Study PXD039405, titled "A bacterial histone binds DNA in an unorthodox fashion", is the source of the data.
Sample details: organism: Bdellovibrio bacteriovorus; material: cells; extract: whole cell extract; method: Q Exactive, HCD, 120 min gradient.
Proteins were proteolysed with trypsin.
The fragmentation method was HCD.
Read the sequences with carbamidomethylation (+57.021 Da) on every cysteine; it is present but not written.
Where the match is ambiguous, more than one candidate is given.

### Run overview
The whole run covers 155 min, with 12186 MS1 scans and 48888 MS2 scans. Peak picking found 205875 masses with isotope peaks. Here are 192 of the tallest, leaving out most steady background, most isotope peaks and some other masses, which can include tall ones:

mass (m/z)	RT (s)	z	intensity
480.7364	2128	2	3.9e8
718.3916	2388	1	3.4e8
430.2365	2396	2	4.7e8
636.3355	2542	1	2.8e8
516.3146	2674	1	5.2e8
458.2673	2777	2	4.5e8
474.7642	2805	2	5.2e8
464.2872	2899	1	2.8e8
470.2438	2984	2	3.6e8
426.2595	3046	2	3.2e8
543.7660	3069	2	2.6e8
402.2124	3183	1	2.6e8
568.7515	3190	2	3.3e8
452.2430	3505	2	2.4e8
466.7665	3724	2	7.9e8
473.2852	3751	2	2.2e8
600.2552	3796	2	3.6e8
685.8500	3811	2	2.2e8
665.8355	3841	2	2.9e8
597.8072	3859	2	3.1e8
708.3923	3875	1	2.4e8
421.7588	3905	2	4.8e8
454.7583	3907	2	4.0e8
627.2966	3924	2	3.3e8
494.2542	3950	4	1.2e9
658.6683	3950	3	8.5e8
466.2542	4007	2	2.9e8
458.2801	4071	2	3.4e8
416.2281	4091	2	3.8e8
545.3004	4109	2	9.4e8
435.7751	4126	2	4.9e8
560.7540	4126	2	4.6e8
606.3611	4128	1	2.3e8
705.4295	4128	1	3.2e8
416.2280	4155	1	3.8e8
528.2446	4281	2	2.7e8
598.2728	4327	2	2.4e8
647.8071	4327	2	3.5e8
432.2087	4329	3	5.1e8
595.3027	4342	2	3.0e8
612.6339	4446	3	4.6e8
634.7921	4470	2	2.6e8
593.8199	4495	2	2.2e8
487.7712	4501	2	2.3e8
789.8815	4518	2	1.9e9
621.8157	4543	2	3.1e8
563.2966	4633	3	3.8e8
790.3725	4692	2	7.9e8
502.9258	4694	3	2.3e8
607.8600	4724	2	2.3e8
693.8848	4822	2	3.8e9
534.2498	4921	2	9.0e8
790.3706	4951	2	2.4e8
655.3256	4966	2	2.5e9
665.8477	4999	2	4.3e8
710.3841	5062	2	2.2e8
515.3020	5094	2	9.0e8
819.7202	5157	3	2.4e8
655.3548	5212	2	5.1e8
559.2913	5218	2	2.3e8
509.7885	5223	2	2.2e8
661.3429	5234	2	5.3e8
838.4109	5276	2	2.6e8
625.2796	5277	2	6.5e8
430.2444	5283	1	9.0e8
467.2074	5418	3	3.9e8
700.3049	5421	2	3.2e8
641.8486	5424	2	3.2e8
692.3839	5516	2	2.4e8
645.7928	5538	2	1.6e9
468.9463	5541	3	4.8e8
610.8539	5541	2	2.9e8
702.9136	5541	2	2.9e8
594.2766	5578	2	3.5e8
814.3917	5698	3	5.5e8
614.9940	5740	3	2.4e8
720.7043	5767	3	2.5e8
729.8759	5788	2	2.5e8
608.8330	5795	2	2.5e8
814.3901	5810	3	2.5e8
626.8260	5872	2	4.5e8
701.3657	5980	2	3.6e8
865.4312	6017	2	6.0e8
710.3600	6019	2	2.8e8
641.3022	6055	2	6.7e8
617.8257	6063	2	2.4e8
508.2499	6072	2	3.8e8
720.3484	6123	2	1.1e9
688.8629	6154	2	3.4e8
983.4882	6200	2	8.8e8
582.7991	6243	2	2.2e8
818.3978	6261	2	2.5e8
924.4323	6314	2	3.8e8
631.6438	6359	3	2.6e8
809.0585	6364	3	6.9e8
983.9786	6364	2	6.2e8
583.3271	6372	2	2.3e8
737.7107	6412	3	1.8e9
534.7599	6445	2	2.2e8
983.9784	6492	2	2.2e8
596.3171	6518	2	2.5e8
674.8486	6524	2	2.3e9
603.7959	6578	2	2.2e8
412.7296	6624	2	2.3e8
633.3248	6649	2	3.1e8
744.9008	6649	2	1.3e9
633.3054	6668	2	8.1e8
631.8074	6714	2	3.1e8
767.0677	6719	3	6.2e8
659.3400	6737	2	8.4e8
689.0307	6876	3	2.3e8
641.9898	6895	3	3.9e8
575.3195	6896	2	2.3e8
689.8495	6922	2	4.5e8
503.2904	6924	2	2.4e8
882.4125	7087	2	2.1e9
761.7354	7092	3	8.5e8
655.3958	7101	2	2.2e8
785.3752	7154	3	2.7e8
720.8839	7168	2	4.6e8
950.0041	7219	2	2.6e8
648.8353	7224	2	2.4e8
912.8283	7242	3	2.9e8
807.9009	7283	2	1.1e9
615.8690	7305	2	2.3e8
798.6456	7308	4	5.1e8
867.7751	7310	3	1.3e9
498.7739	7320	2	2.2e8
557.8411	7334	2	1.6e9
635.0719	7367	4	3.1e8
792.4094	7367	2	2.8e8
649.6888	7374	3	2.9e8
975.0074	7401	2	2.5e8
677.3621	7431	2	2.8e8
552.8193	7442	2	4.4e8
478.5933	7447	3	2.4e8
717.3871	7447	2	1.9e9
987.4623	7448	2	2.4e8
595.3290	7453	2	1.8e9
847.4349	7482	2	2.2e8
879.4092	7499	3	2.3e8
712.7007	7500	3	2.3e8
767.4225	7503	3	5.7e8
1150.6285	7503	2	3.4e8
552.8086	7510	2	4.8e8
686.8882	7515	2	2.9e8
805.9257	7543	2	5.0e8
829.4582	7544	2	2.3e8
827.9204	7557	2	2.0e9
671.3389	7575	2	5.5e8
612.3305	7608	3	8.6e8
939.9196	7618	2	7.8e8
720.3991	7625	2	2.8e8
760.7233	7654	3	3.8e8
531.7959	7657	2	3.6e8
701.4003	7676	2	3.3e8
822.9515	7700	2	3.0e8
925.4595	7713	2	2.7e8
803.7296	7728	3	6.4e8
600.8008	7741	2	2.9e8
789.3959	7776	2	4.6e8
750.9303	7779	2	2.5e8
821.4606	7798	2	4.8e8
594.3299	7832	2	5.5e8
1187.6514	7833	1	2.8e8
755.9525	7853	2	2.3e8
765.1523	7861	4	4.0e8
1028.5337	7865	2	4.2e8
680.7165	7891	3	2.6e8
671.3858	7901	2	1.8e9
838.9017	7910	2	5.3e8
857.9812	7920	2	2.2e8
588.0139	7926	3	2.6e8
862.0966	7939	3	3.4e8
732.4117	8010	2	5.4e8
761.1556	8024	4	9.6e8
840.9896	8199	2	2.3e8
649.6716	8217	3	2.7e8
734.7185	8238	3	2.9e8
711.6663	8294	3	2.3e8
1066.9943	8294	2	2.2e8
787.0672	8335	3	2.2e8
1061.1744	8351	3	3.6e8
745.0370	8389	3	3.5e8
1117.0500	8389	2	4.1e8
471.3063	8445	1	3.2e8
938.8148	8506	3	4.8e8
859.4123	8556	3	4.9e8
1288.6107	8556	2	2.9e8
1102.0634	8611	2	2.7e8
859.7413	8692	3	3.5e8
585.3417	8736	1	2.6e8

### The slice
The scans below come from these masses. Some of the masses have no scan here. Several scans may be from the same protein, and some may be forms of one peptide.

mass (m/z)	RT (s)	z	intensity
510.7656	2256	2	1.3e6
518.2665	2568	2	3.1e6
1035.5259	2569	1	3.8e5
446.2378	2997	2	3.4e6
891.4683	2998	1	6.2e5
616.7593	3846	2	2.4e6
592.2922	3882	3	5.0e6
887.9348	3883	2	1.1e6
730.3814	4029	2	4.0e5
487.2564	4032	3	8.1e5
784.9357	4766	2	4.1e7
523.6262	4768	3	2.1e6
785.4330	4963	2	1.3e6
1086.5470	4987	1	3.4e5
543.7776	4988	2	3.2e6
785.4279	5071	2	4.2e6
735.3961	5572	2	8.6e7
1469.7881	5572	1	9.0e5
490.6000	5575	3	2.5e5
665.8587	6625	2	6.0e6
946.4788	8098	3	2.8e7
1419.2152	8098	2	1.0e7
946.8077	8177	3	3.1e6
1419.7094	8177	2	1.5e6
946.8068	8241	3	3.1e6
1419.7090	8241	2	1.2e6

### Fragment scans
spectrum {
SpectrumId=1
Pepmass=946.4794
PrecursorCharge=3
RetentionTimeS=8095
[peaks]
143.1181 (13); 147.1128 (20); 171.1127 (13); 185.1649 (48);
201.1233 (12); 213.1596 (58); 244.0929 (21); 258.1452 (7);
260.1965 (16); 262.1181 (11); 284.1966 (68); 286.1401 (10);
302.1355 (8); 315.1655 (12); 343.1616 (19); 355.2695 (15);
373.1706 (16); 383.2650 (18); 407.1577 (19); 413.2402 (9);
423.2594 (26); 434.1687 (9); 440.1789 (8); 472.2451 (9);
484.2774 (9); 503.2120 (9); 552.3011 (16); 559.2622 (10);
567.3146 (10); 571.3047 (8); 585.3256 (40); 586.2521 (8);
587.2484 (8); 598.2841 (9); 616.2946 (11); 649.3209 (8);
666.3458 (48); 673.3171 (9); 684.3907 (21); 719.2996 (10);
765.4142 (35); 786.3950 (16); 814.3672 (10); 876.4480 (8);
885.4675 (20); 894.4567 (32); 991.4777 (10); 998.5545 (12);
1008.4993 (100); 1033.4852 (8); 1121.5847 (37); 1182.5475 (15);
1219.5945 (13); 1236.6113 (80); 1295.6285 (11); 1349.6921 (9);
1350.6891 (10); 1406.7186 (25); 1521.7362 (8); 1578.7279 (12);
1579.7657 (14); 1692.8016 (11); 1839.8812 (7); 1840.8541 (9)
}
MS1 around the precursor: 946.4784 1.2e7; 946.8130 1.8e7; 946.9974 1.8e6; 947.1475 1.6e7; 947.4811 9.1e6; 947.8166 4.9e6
Matched peaks: {"147.1128": "y1 +K", "260.1965": "y2 +I", "423.2594": "y3 +Y", "552.3011": "y4 +E", "666.3458": "y5 +N", "765.4142": "y6 +V", "894.4567": "y7 +E", "1008.4993": "y8 +N", "1121.5847": "y9 +I", "1236.6113": "y10 +D", "1349.6921": "y11 +L", "1406.7186": "y12 +G", "1521.7362": "y13 +D", "1692.8016": "y15 +NG", "1839.8812": "y16 +F", "213.1596": "b2 +IV", "284.1966": "b3 +A", "383.2650": "b4 +V", "585.3256": "b6 +SD", "684.3907": "b7 +V", "885.4675": "b10 +SGG", "998.5545": "b11 +I", "649.3209": "y5-NH3", "876.4480": "y7-H2O", "991.4777": "y8-NH3", "1219.5945": "y10-NH3", "567.3146": "b6-H2O", "185.1649": "a2", "355.2695": "a4", "143.1181": "int VA-CO", "171.1127": "int VA", "244.0929": "int NE", "258.1452": "int AVS", "262.1181": "int FN", "286.1401": "int DGL", "302.1355": "int VSD", "315.1655": "int SGGI", "343.1616": "int DIN", "373.1706": "int AVSD", "407.1577": "int NEY", "434.1687": "int FNGD", "1350.6891": "y11 isotope"}
ID: IVAVSDVSGGIFNGDGLDINEVNEYIK
P(correct): 99%
From: Glutamate dehydrogenase (Bd0717, Q6MPX2)

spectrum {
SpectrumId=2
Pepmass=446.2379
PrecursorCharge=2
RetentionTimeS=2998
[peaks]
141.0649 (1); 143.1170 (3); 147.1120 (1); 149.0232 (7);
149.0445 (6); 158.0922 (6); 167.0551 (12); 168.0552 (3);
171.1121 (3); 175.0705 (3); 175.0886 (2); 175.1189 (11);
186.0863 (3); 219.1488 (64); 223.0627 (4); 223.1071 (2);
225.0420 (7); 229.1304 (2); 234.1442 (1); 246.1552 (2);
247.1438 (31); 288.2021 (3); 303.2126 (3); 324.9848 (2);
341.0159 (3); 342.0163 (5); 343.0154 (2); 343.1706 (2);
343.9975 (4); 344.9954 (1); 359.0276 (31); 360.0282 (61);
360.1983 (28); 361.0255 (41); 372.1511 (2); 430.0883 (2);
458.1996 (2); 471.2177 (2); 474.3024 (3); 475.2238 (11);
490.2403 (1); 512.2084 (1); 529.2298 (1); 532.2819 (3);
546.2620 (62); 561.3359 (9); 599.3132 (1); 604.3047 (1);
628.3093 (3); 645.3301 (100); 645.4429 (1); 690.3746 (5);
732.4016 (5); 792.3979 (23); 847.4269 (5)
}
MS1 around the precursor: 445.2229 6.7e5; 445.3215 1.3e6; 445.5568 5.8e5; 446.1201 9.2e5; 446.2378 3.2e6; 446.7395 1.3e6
Matched peaks: {"175.1189": "y1 +R", "246.1552": "y2 +A", "360.1983": "y3 +N", "475.2238": "y4 +D", "546.2620": "y5 +A", "645.3301": "y6 +V", "792.3979": "y7 +F", "247.1438": "b2 +VF", "158.0922": "y1-NH3", "343.1706": "y3-NH3", "458.1996": "y4-NH3", "529.2298": "y5-NH3", "229.1304": "b2-H2O", "628.3093": "b6-H2O", "219.1488": "a2", "143.1170": "int VA-CO", "171.1121": "int VA", "186.0863": "int NA", "372.1511": "int ADNA"}
ID: VFVADNAR
P(correct): 99%
From: Bacterial transferase family protein (Bd2082, Q6MLD0)

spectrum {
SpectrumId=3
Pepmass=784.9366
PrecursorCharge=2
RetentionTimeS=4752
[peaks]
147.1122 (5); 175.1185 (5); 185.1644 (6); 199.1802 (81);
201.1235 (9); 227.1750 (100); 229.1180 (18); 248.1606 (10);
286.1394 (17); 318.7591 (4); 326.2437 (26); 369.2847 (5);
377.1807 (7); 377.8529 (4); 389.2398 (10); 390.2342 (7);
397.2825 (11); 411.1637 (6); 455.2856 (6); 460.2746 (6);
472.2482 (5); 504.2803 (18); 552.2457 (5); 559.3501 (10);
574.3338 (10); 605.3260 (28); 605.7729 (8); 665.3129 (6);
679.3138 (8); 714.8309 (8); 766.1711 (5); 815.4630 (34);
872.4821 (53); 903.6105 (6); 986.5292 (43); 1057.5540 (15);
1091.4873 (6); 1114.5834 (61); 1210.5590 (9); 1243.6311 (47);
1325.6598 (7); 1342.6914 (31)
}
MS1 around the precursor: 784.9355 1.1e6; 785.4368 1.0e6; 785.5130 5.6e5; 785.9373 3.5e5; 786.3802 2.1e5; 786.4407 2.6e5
Matched peaks: {"147.1122": "y1 +K", "248.1606": "y2 +T", "390.2342": "y4 +AA", "504.2803": "y5 +N", "605.3260": "y6 +T", "815.4630": "y8 +PI", "872.4821": "y9 +G", "986.5292": "y10 +N", "1057.5540": "y11 +A", "1114.5834": "y12 +G", "1243.6311": "y13 +E", "1342.6914": "y14 +V", "227.1750": "b2 +II", "326.2437": "b3 +V", "455.2856": "b4 +E", "1325.6598": "y14-NH3", "199.1802": "a2", "201.1235": "int VE-CO", "229.1180": "int VE", "286.1394": "int VEG"}
ID: IIVEGANGPITNAATK
P(correct): 99%
From: Glutamate dehydrogenase (Bd0717, Q6MPX2)

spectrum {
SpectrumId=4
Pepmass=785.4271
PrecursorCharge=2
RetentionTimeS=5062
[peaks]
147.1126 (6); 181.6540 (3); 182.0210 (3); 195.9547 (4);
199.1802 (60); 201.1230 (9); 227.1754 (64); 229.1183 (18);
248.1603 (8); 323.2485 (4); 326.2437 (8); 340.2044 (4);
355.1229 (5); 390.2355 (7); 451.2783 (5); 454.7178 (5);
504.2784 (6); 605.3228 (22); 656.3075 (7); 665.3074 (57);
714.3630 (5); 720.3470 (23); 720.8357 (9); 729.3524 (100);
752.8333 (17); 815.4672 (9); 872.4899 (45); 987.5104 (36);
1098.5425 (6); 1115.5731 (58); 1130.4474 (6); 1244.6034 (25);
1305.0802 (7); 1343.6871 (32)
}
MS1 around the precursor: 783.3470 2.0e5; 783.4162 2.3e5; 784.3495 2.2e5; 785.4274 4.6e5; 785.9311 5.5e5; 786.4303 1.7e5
Relative to scan 3, this peptide measures about 0.98 Da heavier. The peaks in common include that scan's b3, y1, y2, y4, y5, y6, y8 and y9. Moved by the same mass: that scan's y10 to 987.5104, y12 to 1115.5731, y13 to 1244.6034, y14 to 1343.6871.
Matched peaks: {"147.1126": "y1 +K", "248.1603": "y2 +T", "390.2355": "y4 +AA", "504.2784": "y5 +N", "605.3228": "y6 +T", "815.4672": "y8 +PI", "872.4899": "y9 +G", "987.5104": "y10 +N[Deamidated]", "1115.5731": "y12 +GA", "1244.6034": "y13 +E", "1343.6871": "y14 +V", "227.1754": "b2 +II", "326.2437": "b3 +V", "1098.5425": "y12-NH3", "199.1802": "a2", "201.1230": "int VE-CO", "229.1183": "int VE"}
ID: IIVEGAN[Deamidated]GPITNAATK
P(correct): 99%
From: Glutamate dehydrogenase (Bd0717, Q6MPX2)

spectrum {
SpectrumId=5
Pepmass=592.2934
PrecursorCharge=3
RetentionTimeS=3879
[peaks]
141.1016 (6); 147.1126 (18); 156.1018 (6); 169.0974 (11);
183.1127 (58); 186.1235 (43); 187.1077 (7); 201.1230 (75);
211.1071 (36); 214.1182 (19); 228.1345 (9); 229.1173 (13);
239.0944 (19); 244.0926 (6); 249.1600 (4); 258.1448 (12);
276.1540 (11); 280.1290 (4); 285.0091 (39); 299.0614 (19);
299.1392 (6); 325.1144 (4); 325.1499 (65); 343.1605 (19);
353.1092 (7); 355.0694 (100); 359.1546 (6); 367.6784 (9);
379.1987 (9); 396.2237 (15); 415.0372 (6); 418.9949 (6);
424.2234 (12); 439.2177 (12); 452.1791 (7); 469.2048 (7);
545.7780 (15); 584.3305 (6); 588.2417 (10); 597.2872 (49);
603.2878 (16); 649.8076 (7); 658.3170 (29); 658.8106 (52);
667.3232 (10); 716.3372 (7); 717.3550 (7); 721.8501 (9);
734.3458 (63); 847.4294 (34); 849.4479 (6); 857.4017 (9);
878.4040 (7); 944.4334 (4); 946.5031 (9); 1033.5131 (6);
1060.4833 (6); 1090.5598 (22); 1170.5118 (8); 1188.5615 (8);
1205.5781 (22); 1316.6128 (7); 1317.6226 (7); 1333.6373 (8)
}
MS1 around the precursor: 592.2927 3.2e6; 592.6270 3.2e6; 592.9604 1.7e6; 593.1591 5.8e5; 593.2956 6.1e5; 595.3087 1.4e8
Matched peaks: {"147.1126": "y1 +K", "276.1540": "y2 +E", "439.2177": "y3 +Y", "597.2872": "y5 +GT", "734.3458": "y6 +H", "367.6784": "y6²⁺", "847.4294": "y7 +I", "424.2234": "y7²⁺", "946.5031": "y8 +V", "1090.5598": "y10 +GS", "545.7780": "y10²⁺", "1205.5781": "y11 +D", "603.2878": "y11²⁺", "1333.6373": "y12 +Q", "667.3232": "y12²⁺", "229.1173": "b2 +EV", "343.1605": "b3 +N", "258.1448": "y2-H2O", "716.3372": "y6-H2O", "1188.5615": "y11-NH3", "1316.6128": "y12-NH3", "658.3170": "y12-H2O²⁺", "658.8106": "y12-NH3²⁺", "211.1071": "b2-H2O", "325.1499": "b3-H2O", "201.1230": "a2", "169.0974": "int SV-H2O", "186.1235": "int VN-CO", "187.1077": "int SV", "214.1182": "int VN", "228.1345": "int VQ", "244.0926": "int QD", "359.1546": "int DGSV", "1317.6226": "y12-NH3 isotope"}
ID: EVNVQDGSVIHGTYEK
P(correct): 99%
From: Bacterial transferase family protein (Bd2082, Q6MLD0)

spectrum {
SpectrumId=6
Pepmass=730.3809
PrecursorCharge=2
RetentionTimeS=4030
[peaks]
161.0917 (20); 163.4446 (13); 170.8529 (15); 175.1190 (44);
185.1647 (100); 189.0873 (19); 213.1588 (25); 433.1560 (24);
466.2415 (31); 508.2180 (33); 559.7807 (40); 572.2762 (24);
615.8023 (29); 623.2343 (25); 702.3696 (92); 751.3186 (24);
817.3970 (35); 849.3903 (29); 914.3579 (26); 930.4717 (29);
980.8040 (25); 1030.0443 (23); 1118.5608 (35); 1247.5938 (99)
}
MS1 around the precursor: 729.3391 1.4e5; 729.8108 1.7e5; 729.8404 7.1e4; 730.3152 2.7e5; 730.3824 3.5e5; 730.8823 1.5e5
Matched peaks: {"175.1190": "y1 +R", "466.2415": "y3 +QY", "702.3696": "y5 +HV", "817.3970": "y6 +D", "930.4717": "y7 +L", "1118.5608": "y9 +ST", "559.7807": "y9²⁺", "1247.5938": "y10 +E", "213.1588": "b2 +LV", "185.1647": "a2", "161.0917": "int ST-CO", "189.0873": "int ST"}
ID: LVESTLDHVQYR
P(correct): 99%
From: Uncharacterized protein (Bd1269, Q6MNI5)

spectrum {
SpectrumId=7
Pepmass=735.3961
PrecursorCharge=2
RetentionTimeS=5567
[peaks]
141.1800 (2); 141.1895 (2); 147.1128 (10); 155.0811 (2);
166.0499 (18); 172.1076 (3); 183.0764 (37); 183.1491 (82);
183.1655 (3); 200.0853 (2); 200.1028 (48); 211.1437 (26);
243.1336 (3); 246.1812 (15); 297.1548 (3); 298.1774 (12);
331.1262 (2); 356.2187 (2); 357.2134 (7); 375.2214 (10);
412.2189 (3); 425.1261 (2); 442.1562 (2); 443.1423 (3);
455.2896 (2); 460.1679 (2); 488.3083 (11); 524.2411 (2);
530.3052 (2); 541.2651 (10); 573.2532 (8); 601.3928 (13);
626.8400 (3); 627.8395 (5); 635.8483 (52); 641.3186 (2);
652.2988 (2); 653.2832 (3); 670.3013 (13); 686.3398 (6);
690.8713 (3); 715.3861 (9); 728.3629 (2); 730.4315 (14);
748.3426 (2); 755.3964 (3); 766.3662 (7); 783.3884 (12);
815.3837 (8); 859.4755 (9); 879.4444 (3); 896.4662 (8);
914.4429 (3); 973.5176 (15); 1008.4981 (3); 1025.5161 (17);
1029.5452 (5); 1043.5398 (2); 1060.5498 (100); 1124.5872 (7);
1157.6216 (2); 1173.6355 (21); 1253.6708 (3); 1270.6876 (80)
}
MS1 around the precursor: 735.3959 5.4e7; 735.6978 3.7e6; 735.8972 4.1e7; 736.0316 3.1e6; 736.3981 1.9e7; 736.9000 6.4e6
Matched peaks: {"147.1128": "y1 +K", "246.1812": "y2 +V", "375.2214": "y3 +E", "488.3083": "y4 +L", "601.3928": "y5 +L", "730.4315": "y6 +E", "859.4755": "y7 +E", "973.5176": "y8 +N", "1060.5498": "y9 +S", "1173.6355": "y10 +I", "1270.6876": "y11 +P", "635.8483": "y11²⁺", "200.1028": "b2 +AQ", "297.1548": "b3 +P", "357.2134": "y3-H2O", "1253.6708": "y11-NH3", "626.8400": "y11-H2O²⁺", "690.8713": "y12-H2O²⁺", "183.0764": "b2-NH3", "172.1076": "a2", "183.1491": "int PI-CO", "211.1437": "int PI", "243.1336": "int EL", "298.1774": "int PIS", "331.1262": "int SNE", "356.2187": "int ELL", "412.2189": "int PISN", "455.2896": "int LLEV", "460.1679": "int SNEE", "541.2651": "int PISNE", "670.3013": "int PISNEE"}
ID: AQPISNEELLEVK
P(correct): 99%
From: Glutamate dehydrogenase (Bd0717, Q6MPX2)

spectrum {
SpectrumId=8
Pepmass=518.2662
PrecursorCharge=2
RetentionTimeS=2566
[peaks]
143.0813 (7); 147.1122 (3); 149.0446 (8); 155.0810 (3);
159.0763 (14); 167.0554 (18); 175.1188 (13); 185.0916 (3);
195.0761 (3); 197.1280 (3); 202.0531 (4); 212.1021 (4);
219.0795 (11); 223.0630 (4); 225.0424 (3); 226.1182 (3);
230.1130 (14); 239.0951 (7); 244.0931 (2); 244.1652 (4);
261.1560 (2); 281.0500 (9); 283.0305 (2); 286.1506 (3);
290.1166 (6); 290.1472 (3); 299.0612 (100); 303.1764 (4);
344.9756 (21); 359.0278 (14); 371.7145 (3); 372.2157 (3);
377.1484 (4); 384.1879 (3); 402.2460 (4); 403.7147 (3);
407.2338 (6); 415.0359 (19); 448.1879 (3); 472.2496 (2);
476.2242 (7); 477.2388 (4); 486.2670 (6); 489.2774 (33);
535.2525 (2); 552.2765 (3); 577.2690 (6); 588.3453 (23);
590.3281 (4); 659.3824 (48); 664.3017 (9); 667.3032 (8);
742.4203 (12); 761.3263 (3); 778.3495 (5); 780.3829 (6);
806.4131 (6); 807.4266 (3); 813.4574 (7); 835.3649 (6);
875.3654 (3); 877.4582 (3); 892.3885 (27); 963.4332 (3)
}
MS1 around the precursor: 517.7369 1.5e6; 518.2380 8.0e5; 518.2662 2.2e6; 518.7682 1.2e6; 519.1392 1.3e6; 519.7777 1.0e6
Matched peaks: {"175.1188": "y1 +R", "303.1764": "y2 +Q", "402.2460": "y3 +V", "489.2774": "y4 +S", "588.3453": "y5 +V", "659.3824": "y6 +A", "806.4131": "y7 +M[Oxidation]", "403.7147": "y7²⁺", "877.4582": "y8 +A", "159.0763": "b2 +SA", "230.1130": "b3 +A", "377.1484": "b4 +M[Oxidation]", "448.1879": "b5 +A", "286.1506": "y2-NH3", "472.2496": "y4-NH3", "742.4203": "y7-CH4SO", "371.7145": "y7-CH4SO²⁺", "813.4574": "y8-CH4SO", "212.1021": "b3-H2O", "384.1879": "b5-CH4SO", "486.2670": "precursor-CH4SO²⁺", "290.1166": "int AAM[Oxidation]"}
ID: SAAM[Oxidation]AVSVQR
P(correct): 99%
From: Glutamate dehydrogenase (Bd0717, Q6MPX2)

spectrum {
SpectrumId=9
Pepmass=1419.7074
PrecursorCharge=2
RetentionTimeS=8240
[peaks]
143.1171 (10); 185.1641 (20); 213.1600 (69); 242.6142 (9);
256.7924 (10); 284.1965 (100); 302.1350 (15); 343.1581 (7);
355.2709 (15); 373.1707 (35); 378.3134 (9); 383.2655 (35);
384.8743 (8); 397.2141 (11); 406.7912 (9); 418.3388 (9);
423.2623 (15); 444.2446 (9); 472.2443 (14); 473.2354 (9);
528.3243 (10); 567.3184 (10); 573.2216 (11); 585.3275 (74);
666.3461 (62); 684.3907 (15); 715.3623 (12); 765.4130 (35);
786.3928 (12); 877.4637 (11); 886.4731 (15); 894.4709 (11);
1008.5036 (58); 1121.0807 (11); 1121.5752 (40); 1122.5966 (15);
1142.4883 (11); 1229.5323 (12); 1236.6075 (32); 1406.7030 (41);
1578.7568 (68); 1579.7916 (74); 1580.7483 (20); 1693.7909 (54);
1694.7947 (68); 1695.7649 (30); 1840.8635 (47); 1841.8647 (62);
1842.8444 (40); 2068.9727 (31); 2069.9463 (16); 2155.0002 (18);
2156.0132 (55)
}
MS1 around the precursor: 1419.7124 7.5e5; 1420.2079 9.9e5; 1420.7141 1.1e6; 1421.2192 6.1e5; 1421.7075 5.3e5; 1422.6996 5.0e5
Compared with scan 1, the neutral mass is about 0.98 Da heavier. Recurring here: scan 1's y3, y5, y6, y7, y8, y9, y10 and y12. Moved by the same mass: that scan's y15 to 1693.7909, y16 to 1840.8635.
Matched peaks: {"423.2623": "y3 +YIK", "666.3461": "y5 +NE", "765.4130": "y6 +V", "894.4709": "y7 +E", "1008.5036": "y8 +N", "1121.5752": "y9 +I", "1236.6075": "y10 +D", "1406.7030": "y12 +GL", "1578.7568": "y14 +GD", "1693.7909": "y15 +N[Deamidated]", "1840.8635": "y16 +F", "2155.0002": "y20", "213.1600": "b2 +IV", "284.1965": "b3 +A", "383.2655": "b4 +V", "585.3275": "b6 +SD", "684.3907": "b7 +V", "567.3184": "b6-H2O", "2156.0132": "b22-NH3", "185.1641": "a2", "355.2709": "a4", "302.1350": "int VSD", "343.1581": "int DIN", "373.1707": "int AVSD", "1694.7947": "y15 isotope", "1841.8647": "y16 isotope"}
ID: IVAVSDVSGGIFN[Deamidated]GDGLDINEVNEYIK
P(correct): 99%
From: Glutamate dehydrogenase (Bd0717, Q6MPX2)

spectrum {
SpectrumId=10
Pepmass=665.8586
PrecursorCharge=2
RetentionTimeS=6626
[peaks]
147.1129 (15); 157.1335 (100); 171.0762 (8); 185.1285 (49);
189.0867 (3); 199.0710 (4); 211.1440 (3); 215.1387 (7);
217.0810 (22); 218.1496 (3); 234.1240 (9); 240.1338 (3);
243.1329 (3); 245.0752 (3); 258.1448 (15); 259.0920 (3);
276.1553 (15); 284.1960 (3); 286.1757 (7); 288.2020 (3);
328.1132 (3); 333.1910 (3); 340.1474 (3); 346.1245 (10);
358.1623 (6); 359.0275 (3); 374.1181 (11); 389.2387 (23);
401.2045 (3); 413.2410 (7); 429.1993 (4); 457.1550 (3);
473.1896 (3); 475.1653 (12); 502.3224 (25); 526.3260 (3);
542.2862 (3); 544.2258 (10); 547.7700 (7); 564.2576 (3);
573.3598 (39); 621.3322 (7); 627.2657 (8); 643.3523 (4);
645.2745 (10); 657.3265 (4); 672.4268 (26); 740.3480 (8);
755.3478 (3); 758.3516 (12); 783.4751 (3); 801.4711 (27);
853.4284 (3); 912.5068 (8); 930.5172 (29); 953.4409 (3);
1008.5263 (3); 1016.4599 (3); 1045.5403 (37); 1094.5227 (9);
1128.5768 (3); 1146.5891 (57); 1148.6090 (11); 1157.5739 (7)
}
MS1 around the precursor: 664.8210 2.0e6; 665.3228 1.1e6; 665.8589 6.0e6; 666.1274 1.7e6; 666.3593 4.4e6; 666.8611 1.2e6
Matched peaks: {"147.1129": "y1 +K", "276.1553": "y2 +E", "389.2387": "y3 +L", "502.3224": "y4 +L", "573.3598": "y5 +A", "672.4268": "y6 +V", "801.4711": "y7 +E", "930.5172": "y8 +E", "1045.5403": "y9 +D", "1146.5891": "y10 +T", "185.1285": "b2 +AL", "286.1757": "b3 +T", "401.2045": "b4 +D", "758.3516": "b7 +EEV", "258.1448": "y2-H2O", "912.5068": "y8-H2O", "1128.5768": "y10-H2O", "621.3322": "y11-H2O²⁺", "740.3480": "b7-H2O", "157.1335": "a2", "189.0867": "int TD-CO", "199.0710": "int TD-H2O", "215.1387": "int LT", "217.0810": "int TD", "243.1329": "int LE", "245.0752": "int DE", "259.0920": "int EE", "284.1960": "int VAL", "328.1132": "int TDE-H2O", "340.1474": "int EEV-H2O", "346.1245": "int TDE", "358.1623": "int EEV", "374.1181": "int DEE", "413.2410": "int EVAL", "429.1993": "int EEVA", "473.1896": "int DEEV", "475.1653": "int TDEE"}
ID: ALTDEEVALLEK
P(correct): 99%
From: Bacterial transferase family protein (Bd2082, Q6MLD0)

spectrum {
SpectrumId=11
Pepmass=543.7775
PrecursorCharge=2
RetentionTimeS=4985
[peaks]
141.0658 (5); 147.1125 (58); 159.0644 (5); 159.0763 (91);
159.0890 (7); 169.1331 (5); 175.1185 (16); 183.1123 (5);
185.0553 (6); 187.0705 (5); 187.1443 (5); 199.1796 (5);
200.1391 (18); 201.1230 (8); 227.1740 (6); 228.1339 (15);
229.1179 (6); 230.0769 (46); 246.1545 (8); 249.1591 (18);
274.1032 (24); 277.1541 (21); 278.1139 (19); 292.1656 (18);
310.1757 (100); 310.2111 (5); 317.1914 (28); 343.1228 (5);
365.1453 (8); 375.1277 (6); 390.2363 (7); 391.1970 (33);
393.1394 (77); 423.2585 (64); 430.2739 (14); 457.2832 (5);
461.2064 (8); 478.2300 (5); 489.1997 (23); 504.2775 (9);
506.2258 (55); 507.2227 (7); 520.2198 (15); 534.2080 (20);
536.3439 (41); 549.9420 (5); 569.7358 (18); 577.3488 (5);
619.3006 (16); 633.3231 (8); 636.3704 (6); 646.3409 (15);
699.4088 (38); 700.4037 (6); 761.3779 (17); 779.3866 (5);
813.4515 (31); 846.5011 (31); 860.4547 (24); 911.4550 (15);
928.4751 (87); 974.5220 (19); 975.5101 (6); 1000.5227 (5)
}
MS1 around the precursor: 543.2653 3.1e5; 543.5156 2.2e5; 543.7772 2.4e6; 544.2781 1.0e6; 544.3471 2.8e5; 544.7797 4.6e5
Matched peaks: {"147.1125": "y1 +K", "310.1757": "y2 +Y", "423.2585": "y3 +L", "536.3439": "y4 +L", "699.4088": "y5 +Y", "813.4515": "y6 +N", "928.4751": "y7 +D", "159.0763": "b2 +SA", "274.1032": "b3 +D", "292.1656": "y2-H2O", "911.4550": "y7-NH3", "141.0658": "b2-H2O", "187.0705": "int AD", "199.1796": "int LL-CO", "227.1740": "int LL", "230.0769": "int DN", "249.1591": "int YL-CO", "277.1541": "int YL", "278.1139": "int NY", "390.2363": "int YLL", "391.1970": "int NYL", "393.1394": "int DNY", "504.2775": "int NYLL", "506.2258": "int DNYL"}
ID: SADNYLLYK
P(correct): 99%
From: Bacterial transferase family protein (Bd2082, Q6MLD0)

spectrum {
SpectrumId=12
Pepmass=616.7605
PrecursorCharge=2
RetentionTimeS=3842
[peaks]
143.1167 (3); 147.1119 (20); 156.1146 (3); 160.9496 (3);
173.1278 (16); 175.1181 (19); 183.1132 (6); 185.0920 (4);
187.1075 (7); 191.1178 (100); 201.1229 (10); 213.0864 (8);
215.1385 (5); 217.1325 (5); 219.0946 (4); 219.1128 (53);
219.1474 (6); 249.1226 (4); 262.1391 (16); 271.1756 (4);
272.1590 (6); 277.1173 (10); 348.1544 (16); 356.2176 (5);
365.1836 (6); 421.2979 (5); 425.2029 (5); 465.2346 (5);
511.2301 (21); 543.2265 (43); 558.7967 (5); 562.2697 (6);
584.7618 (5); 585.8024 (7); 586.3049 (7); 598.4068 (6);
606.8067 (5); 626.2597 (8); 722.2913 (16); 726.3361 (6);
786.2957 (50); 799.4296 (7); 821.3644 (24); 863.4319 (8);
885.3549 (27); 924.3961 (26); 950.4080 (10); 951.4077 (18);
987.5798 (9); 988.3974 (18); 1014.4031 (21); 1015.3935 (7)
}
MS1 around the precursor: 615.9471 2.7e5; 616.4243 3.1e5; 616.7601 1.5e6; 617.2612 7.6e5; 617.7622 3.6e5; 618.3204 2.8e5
Matched peaks: {"147.1119": "y1 +K", "365.1836": "y3 +SM", "626.2597": "y5 +NM[Oxidation]", "786.2957": "y6 +C", "885.3549": "y7 +V", "1014.4031": "y8 +E", "219.1128": "b2 +AF", "348.1544": "b3 +E", "722.2913": "y6-CH4SO", "821.3644": "y7-CH4SO", "950.4080": "y8-CH4SO", "191.1178": "a2", "584.7618": "precursor-CH4SO²⁺", "249.1226": "int FE-CO", "277.1173": "int FE"}
ID: AFEVCNM[Oxidation]SMK
P(correct): 95%
From: Glutamate dehydrogenase (Bd0717, Q6MPX2)

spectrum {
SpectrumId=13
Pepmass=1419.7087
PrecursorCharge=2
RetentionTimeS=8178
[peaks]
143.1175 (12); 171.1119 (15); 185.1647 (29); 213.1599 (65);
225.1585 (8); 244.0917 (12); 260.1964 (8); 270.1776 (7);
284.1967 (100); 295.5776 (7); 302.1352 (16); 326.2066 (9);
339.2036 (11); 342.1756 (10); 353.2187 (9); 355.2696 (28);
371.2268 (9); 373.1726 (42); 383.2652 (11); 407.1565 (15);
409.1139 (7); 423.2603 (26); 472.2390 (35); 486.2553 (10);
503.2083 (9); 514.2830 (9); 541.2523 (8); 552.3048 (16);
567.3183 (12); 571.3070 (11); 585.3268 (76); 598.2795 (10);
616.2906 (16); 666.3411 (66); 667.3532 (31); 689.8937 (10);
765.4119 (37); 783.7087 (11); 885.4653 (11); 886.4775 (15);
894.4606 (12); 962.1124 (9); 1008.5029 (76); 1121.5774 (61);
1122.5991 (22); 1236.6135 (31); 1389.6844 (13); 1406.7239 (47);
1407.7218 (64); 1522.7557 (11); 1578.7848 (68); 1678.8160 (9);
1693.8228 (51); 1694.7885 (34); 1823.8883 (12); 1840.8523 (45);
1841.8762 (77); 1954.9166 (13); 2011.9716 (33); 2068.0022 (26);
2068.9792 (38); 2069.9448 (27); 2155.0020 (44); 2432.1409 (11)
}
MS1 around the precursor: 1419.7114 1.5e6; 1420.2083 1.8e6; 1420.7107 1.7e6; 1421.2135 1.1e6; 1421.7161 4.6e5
The same precursor as scan 9. Shared peaks include that scan's y8, y9, y10, y12, y14, y15, y16 and y20.
Matched peaks: {"260.1964": "y2 +IK", "423.2603": "y3 +Y", "552.3048": "y4 +E", "666.3411": "y5 +N", "765.4119": "y6 +V", "894.4606": "y7 +E", "1008.5029": "y8 +N", "1121.5774": "y9 +I", "1236.6135": "y10 +D", "1406.7239": "y12 +GL", "1578.7848": "y14 +GD", "1693.8228": "y15 +N[Deamidated]", "1840.8523": "y16 +F", "2068.0022": "y19 +GGI", "2155.0020": "y20 +S", "213.1599": "b2 +IV", "284.1967": "b3 +A", "383.2652": "b4 +V", "585.3268": "b6 +SD", "885.4653": "b10", "1389.6844": "y12-NH3", "567.3183": "b6-H2O", "185.1647": "a2", "355.2696": "a4", "143.1175": "int VA-CO", "171.1119": "int VA", "244.0917": "int NE", "302.1352": "int VSD", "373.1726": "int AVSD", "407.1565": "int NEY", "1407.7218": "y12 isotope"}
ID: IVAVSDVSGGIFN[Deamidated]GDGLDINEVNEYIK
P(correct): 98%
From: Glutamate dehydrogenase (Bd0717, Q6MPX2)

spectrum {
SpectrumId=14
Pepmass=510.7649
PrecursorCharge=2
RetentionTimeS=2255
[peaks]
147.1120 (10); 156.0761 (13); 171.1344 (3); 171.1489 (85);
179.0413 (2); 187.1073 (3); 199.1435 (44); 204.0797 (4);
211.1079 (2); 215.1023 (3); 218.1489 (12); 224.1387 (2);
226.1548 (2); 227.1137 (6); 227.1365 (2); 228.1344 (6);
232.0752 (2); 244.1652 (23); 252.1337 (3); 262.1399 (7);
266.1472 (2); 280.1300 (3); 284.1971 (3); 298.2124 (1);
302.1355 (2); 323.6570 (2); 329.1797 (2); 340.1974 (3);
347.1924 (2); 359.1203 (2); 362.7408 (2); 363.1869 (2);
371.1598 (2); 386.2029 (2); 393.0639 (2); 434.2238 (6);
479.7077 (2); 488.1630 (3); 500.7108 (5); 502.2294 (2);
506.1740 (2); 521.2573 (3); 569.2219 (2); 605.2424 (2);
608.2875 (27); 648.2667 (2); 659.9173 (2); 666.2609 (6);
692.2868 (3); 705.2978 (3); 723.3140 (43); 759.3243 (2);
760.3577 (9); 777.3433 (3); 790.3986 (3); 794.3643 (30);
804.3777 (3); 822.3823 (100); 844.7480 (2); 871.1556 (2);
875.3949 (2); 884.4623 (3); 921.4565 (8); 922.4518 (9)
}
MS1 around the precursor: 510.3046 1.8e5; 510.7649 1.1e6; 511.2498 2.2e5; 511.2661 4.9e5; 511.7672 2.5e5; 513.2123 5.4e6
Matched peaks: {"147.1120": "y1 +K", "218.1489": "y2 +A", "347.1924": "y3 +E", "434.2238": "y4 +S", "521.2573": "y5 +S", "608.2875": "y6 +S", "723.3140": "y7 +D", "822.3823": "y8 +V", "921.4565": "y9 +V", "199.1435": "b2 +VV", "298.2124": "b3 +V", "329.1797": "y3-H2O", "705.2978": "y7-H2O", "804.3777": "y8-H2O", "171.1489": "a2", "187.1073": "int VD-CO", "215.1023": "int VD", "302.1355": "int VDS", "922.4518": "y9 isotope"}
ID: VVVDSSSEAK
P(correct): 99%
From: Outer membrane protein beta-barrel domain-containing protein (Bd3017, Q6MIX8)

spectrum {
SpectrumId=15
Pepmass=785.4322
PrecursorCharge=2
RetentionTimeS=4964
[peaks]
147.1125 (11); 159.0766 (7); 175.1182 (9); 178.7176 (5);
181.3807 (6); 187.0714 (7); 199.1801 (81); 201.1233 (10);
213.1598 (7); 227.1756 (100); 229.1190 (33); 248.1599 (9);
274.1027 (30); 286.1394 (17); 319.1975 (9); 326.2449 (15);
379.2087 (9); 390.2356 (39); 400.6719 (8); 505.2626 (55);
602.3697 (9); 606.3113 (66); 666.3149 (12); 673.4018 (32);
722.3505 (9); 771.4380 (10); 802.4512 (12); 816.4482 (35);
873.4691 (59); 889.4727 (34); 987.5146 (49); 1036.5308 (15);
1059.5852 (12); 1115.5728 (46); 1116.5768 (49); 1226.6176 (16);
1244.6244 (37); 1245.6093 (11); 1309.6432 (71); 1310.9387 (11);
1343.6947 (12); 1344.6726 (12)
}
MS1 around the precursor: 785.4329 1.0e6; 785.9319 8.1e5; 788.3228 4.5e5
The same precursor as scan 4, but 2 min earlier. A modification may sit on another residue here, which would move the fragments between the two sites. Shared peaks include scan 4's b3, y1, y2, y4, y10, y12, y13 and y14.
Matched peaks: {"147.1125": "y1 +K", "248.1599": "y2 +T", "319.1975": "y3 +A", "390.2356": "y4 +A", "505.2626": "y5 +N[Deamidated]", "606.3113": "y6 +T", "816.4482": "y8 +PI", "873.4691": "y9 +G", "987.5146": "y10 +N", "1115.5728": "y12 +GA", "1244.6244": "y13 +E", "1343.6947": "y14 +V", "227.1756": "b2 +II", "326.2449": "b3 +V", "199.1801": "a2", "159.0766": "int EG-CO", "187.0714": "int EG", "201.1233": "int VE-CO", "213.1598": "int IV", "229.1190": "int VE", "286.1394": "int VEG", "1116.5768": "y12 isotope"}
ID: IIVEGANGPITN[Deamidated]AATK
P(correct): 90%
From: Glutamate dehydrogenase (Bd0717, Q6MPX2)

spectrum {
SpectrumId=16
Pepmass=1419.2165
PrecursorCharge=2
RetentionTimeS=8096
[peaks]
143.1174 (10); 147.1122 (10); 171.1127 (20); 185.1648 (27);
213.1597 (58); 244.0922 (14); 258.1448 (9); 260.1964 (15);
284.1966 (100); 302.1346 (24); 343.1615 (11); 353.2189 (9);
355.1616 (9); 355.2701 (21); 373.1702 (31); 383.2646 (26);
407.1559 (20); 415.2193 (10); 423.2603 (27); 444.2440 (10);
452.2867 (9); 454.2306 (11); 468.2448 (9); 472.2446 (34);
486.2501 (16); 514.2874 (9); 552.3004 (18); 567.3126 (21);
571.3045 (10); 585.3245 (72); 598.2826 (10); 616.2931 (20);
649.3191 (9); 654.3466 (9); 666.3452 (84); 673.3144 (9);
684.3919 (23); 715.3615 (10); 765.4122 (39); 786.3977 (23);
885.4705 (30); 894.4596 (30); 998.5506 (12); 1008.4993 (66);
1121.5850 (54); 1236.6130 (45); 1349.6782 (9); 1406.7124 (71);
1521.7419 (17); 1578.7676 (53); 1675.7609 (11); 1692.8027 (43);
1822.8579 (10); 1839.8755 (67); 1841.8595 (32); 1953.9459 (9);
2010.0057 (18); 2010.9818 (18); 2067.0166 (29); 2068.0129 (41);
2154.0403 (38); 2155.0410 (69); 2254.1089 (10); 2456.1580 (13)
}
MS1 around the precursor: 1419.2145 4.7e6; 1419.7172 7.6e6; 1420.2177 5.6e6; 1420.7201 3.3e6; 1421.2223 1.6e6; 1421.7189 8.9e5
Same neutral mass as scan 1, at another charge and at about the same time. Shared peaks include that scan's y8, y9, y10, y11, y12, y13, y15 and y16.
Matched peaks: {"147.1122": "y1 +K", "260.1964": "y2 +I", "423.2603": "y3 +Y", "552.3004": "y4 +E", "666.3452": "y5 +N", "765.4122": "y6 +V", "894.4596": "y7 +E", "1008.4993": "y8 +N", "1121.5850": "y9 +I", "1236.6130": "y10 +D", "1349.6782": "y11 +L", "1406.7124": "y12 +G", "1521.7419": "y13 +D", "1578.7676": "y14 +G", "1692.8027": "y15 +N", "1839.8755": "y16 +F", "2067.0166": "y19 +GGI", "2154.0403": "y20 +S", "213.1597": "b2 +IV", "284.1966": "b3 +A", "383.2646": "b4 +V", "585.3245": "b6 +SD", "684.3919": "b7 +V", "885.4705": "b10 +SGG", "998.5506": "b11 +I", "649.3191": "y5-NH3", "1675.7609": "y15-NH3", "1822.8579": "y16-NH3", "452.2867": "b5-H2O", "567.3126": "b6-H2O", "2155.0410": "b22-NH3", "185.1648": "a2", "355.2701": "a4", "143.1174": "int VA-CO", "171.1127": "int VA", "244.0922": "int NE", "258.1448": "int AVS", "302.1346": "int VSD", "343.1615": "int DIN", "373.1702": "int AVSD", "407.1559": "int NEY", "2068.0129": "y19 isotope"}
ID: IVAVSDVSGGIFNGDGLDINEVNEYIK
P(correct): 99%
From: Glutamate dehydrogenase (Bd0717, Q6MPX2)

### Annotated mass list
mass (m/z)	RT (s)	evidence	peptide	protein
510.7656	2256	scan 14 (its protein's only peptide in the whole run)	VVVDSSSEAK	Outer membrane protein beta-barrel domain-containing protein (Q6MIX8) (rests on one peptide)
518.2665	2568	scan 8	SAAM[Oxidation]AVSVQR	Glutamate dehydrogenase (Q6MPX2)
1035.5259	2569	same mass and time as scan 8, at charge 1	SAAM[Oxidation]AVSVQR	Glutamate dehydrogenase (Q6MPX2)
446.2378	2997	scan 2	VFVADNAR	Bacterial transferase family protein (Q6MLD0)
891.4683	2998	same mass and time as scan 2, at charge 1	VFVADNAR	Bacterial transferase family protein (Q6MLD0)
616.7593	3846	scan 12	AFEVCNM[Oxidation]SMK	Glutamate dehydrogenase (Q6MPX2)
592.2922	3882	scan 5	EVNVQDGSVIHGTYEK	Bacterial transferase family protein (Q6MLD0)
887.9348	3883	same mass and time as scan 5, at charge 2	EVNVQDGSVIHGTYEK	Bacterial transferase family protein (Q6MLD0)
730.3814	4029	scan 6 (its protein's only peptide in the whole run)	LVESTLDHVQYR	Uncharacterized protein (Q6MNI5) (rests on one peptide)
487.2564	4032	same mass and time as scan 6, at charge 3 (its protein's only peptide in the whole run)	LVESTLDHVQYR	Uncharacterized protein (Q6MNI5) (rests on one peptide)
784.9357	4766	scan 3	IIVEGANGPITNAATK	Glutamate dehydrogenase (Q6MPX2)
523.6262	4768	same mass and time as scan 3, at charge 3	IIVEGANGPITNAATK	Glutamate dehydrogenase (Q6MPX2)
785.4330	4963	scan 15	IIVEGANGPITN[Deamidated]AATK	Glutamate dehydrogenase (Q6MPX2)
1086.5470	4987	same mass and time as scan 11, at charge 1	SADNYLLYK	Bacterial transferase family protein (Q6MLD0)
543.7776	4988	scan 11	SADNYLLYK	Bacterial transferase family protein (Q6MLD0)
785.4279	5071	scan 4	IIVEGAN[Deamidated]GPITNAATK	Glutamate dehydrogenase (Q6MPX2)
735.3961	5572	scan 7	AQPISNEELLEVK	Glutamate dehydrogenase (Q6MPX2)
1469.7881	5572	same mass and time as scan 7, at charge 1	AQPISNEELLEVK	Glutamate dehydrogenase (Q6MPX2)
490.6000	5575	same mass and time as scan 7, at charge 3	AQPISNEELLEVK	Glutamate dehydrogenase (Q6MPX2)
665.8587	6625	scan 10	ALTDEEVALLEK	Bacterial transferase family protein (Q6MLD0)
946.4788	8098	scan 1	IVAVSDVSGGIFNGDGLDINEVNEYIK	Glutamate dehydrogenase (Q6MPX2)
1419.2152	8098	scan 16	IVAVSDVSGGIFNGDGLDINEVNEYIK	Glutamate dehydrogenase (Q6MPX2)
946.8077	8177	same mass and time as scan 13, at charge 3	IVAVSDVSGGIFN[Deamidated]GDGLDINEVNEYIK	Glutamate dehydrogenase (Q6MPX2)
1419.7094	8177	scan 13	IVAVSDVSGGIFN[Deamidated]GDGLDINEVNEYIK	Glutamate dehydrogenase (Q6MPX2)
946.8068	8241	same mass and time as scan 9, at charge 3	IVAVSDVSGGIFN[Deamidated]GDGLDINEVNEYIK	Glutamate dehydrogenase (Q6MPX2)
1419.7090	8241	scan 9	IVAVSDVSGGIFN[Deamidated]GDGLDINEVNEYIK	Glutamate dehydrogenase (Q6MPX2)

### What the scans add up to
- Scans 1, 3, 4, 7, 8, 9, 12, 13, 15 and 16: 5 peptides of Glutamate dehydrogenase (Bd0717, Q6MPX2). These scans cover residues 208-217, 244-270, 281-293, 318-333 and 402-411 of its 424 residues.
- Scans 2, 5, 10 and 11: 4 peptides of Bacterial transferase family protein (Bd2082, Q6MLD0). These scans cover residues 19-26, 57-72 and 146-166 of its 169 residues.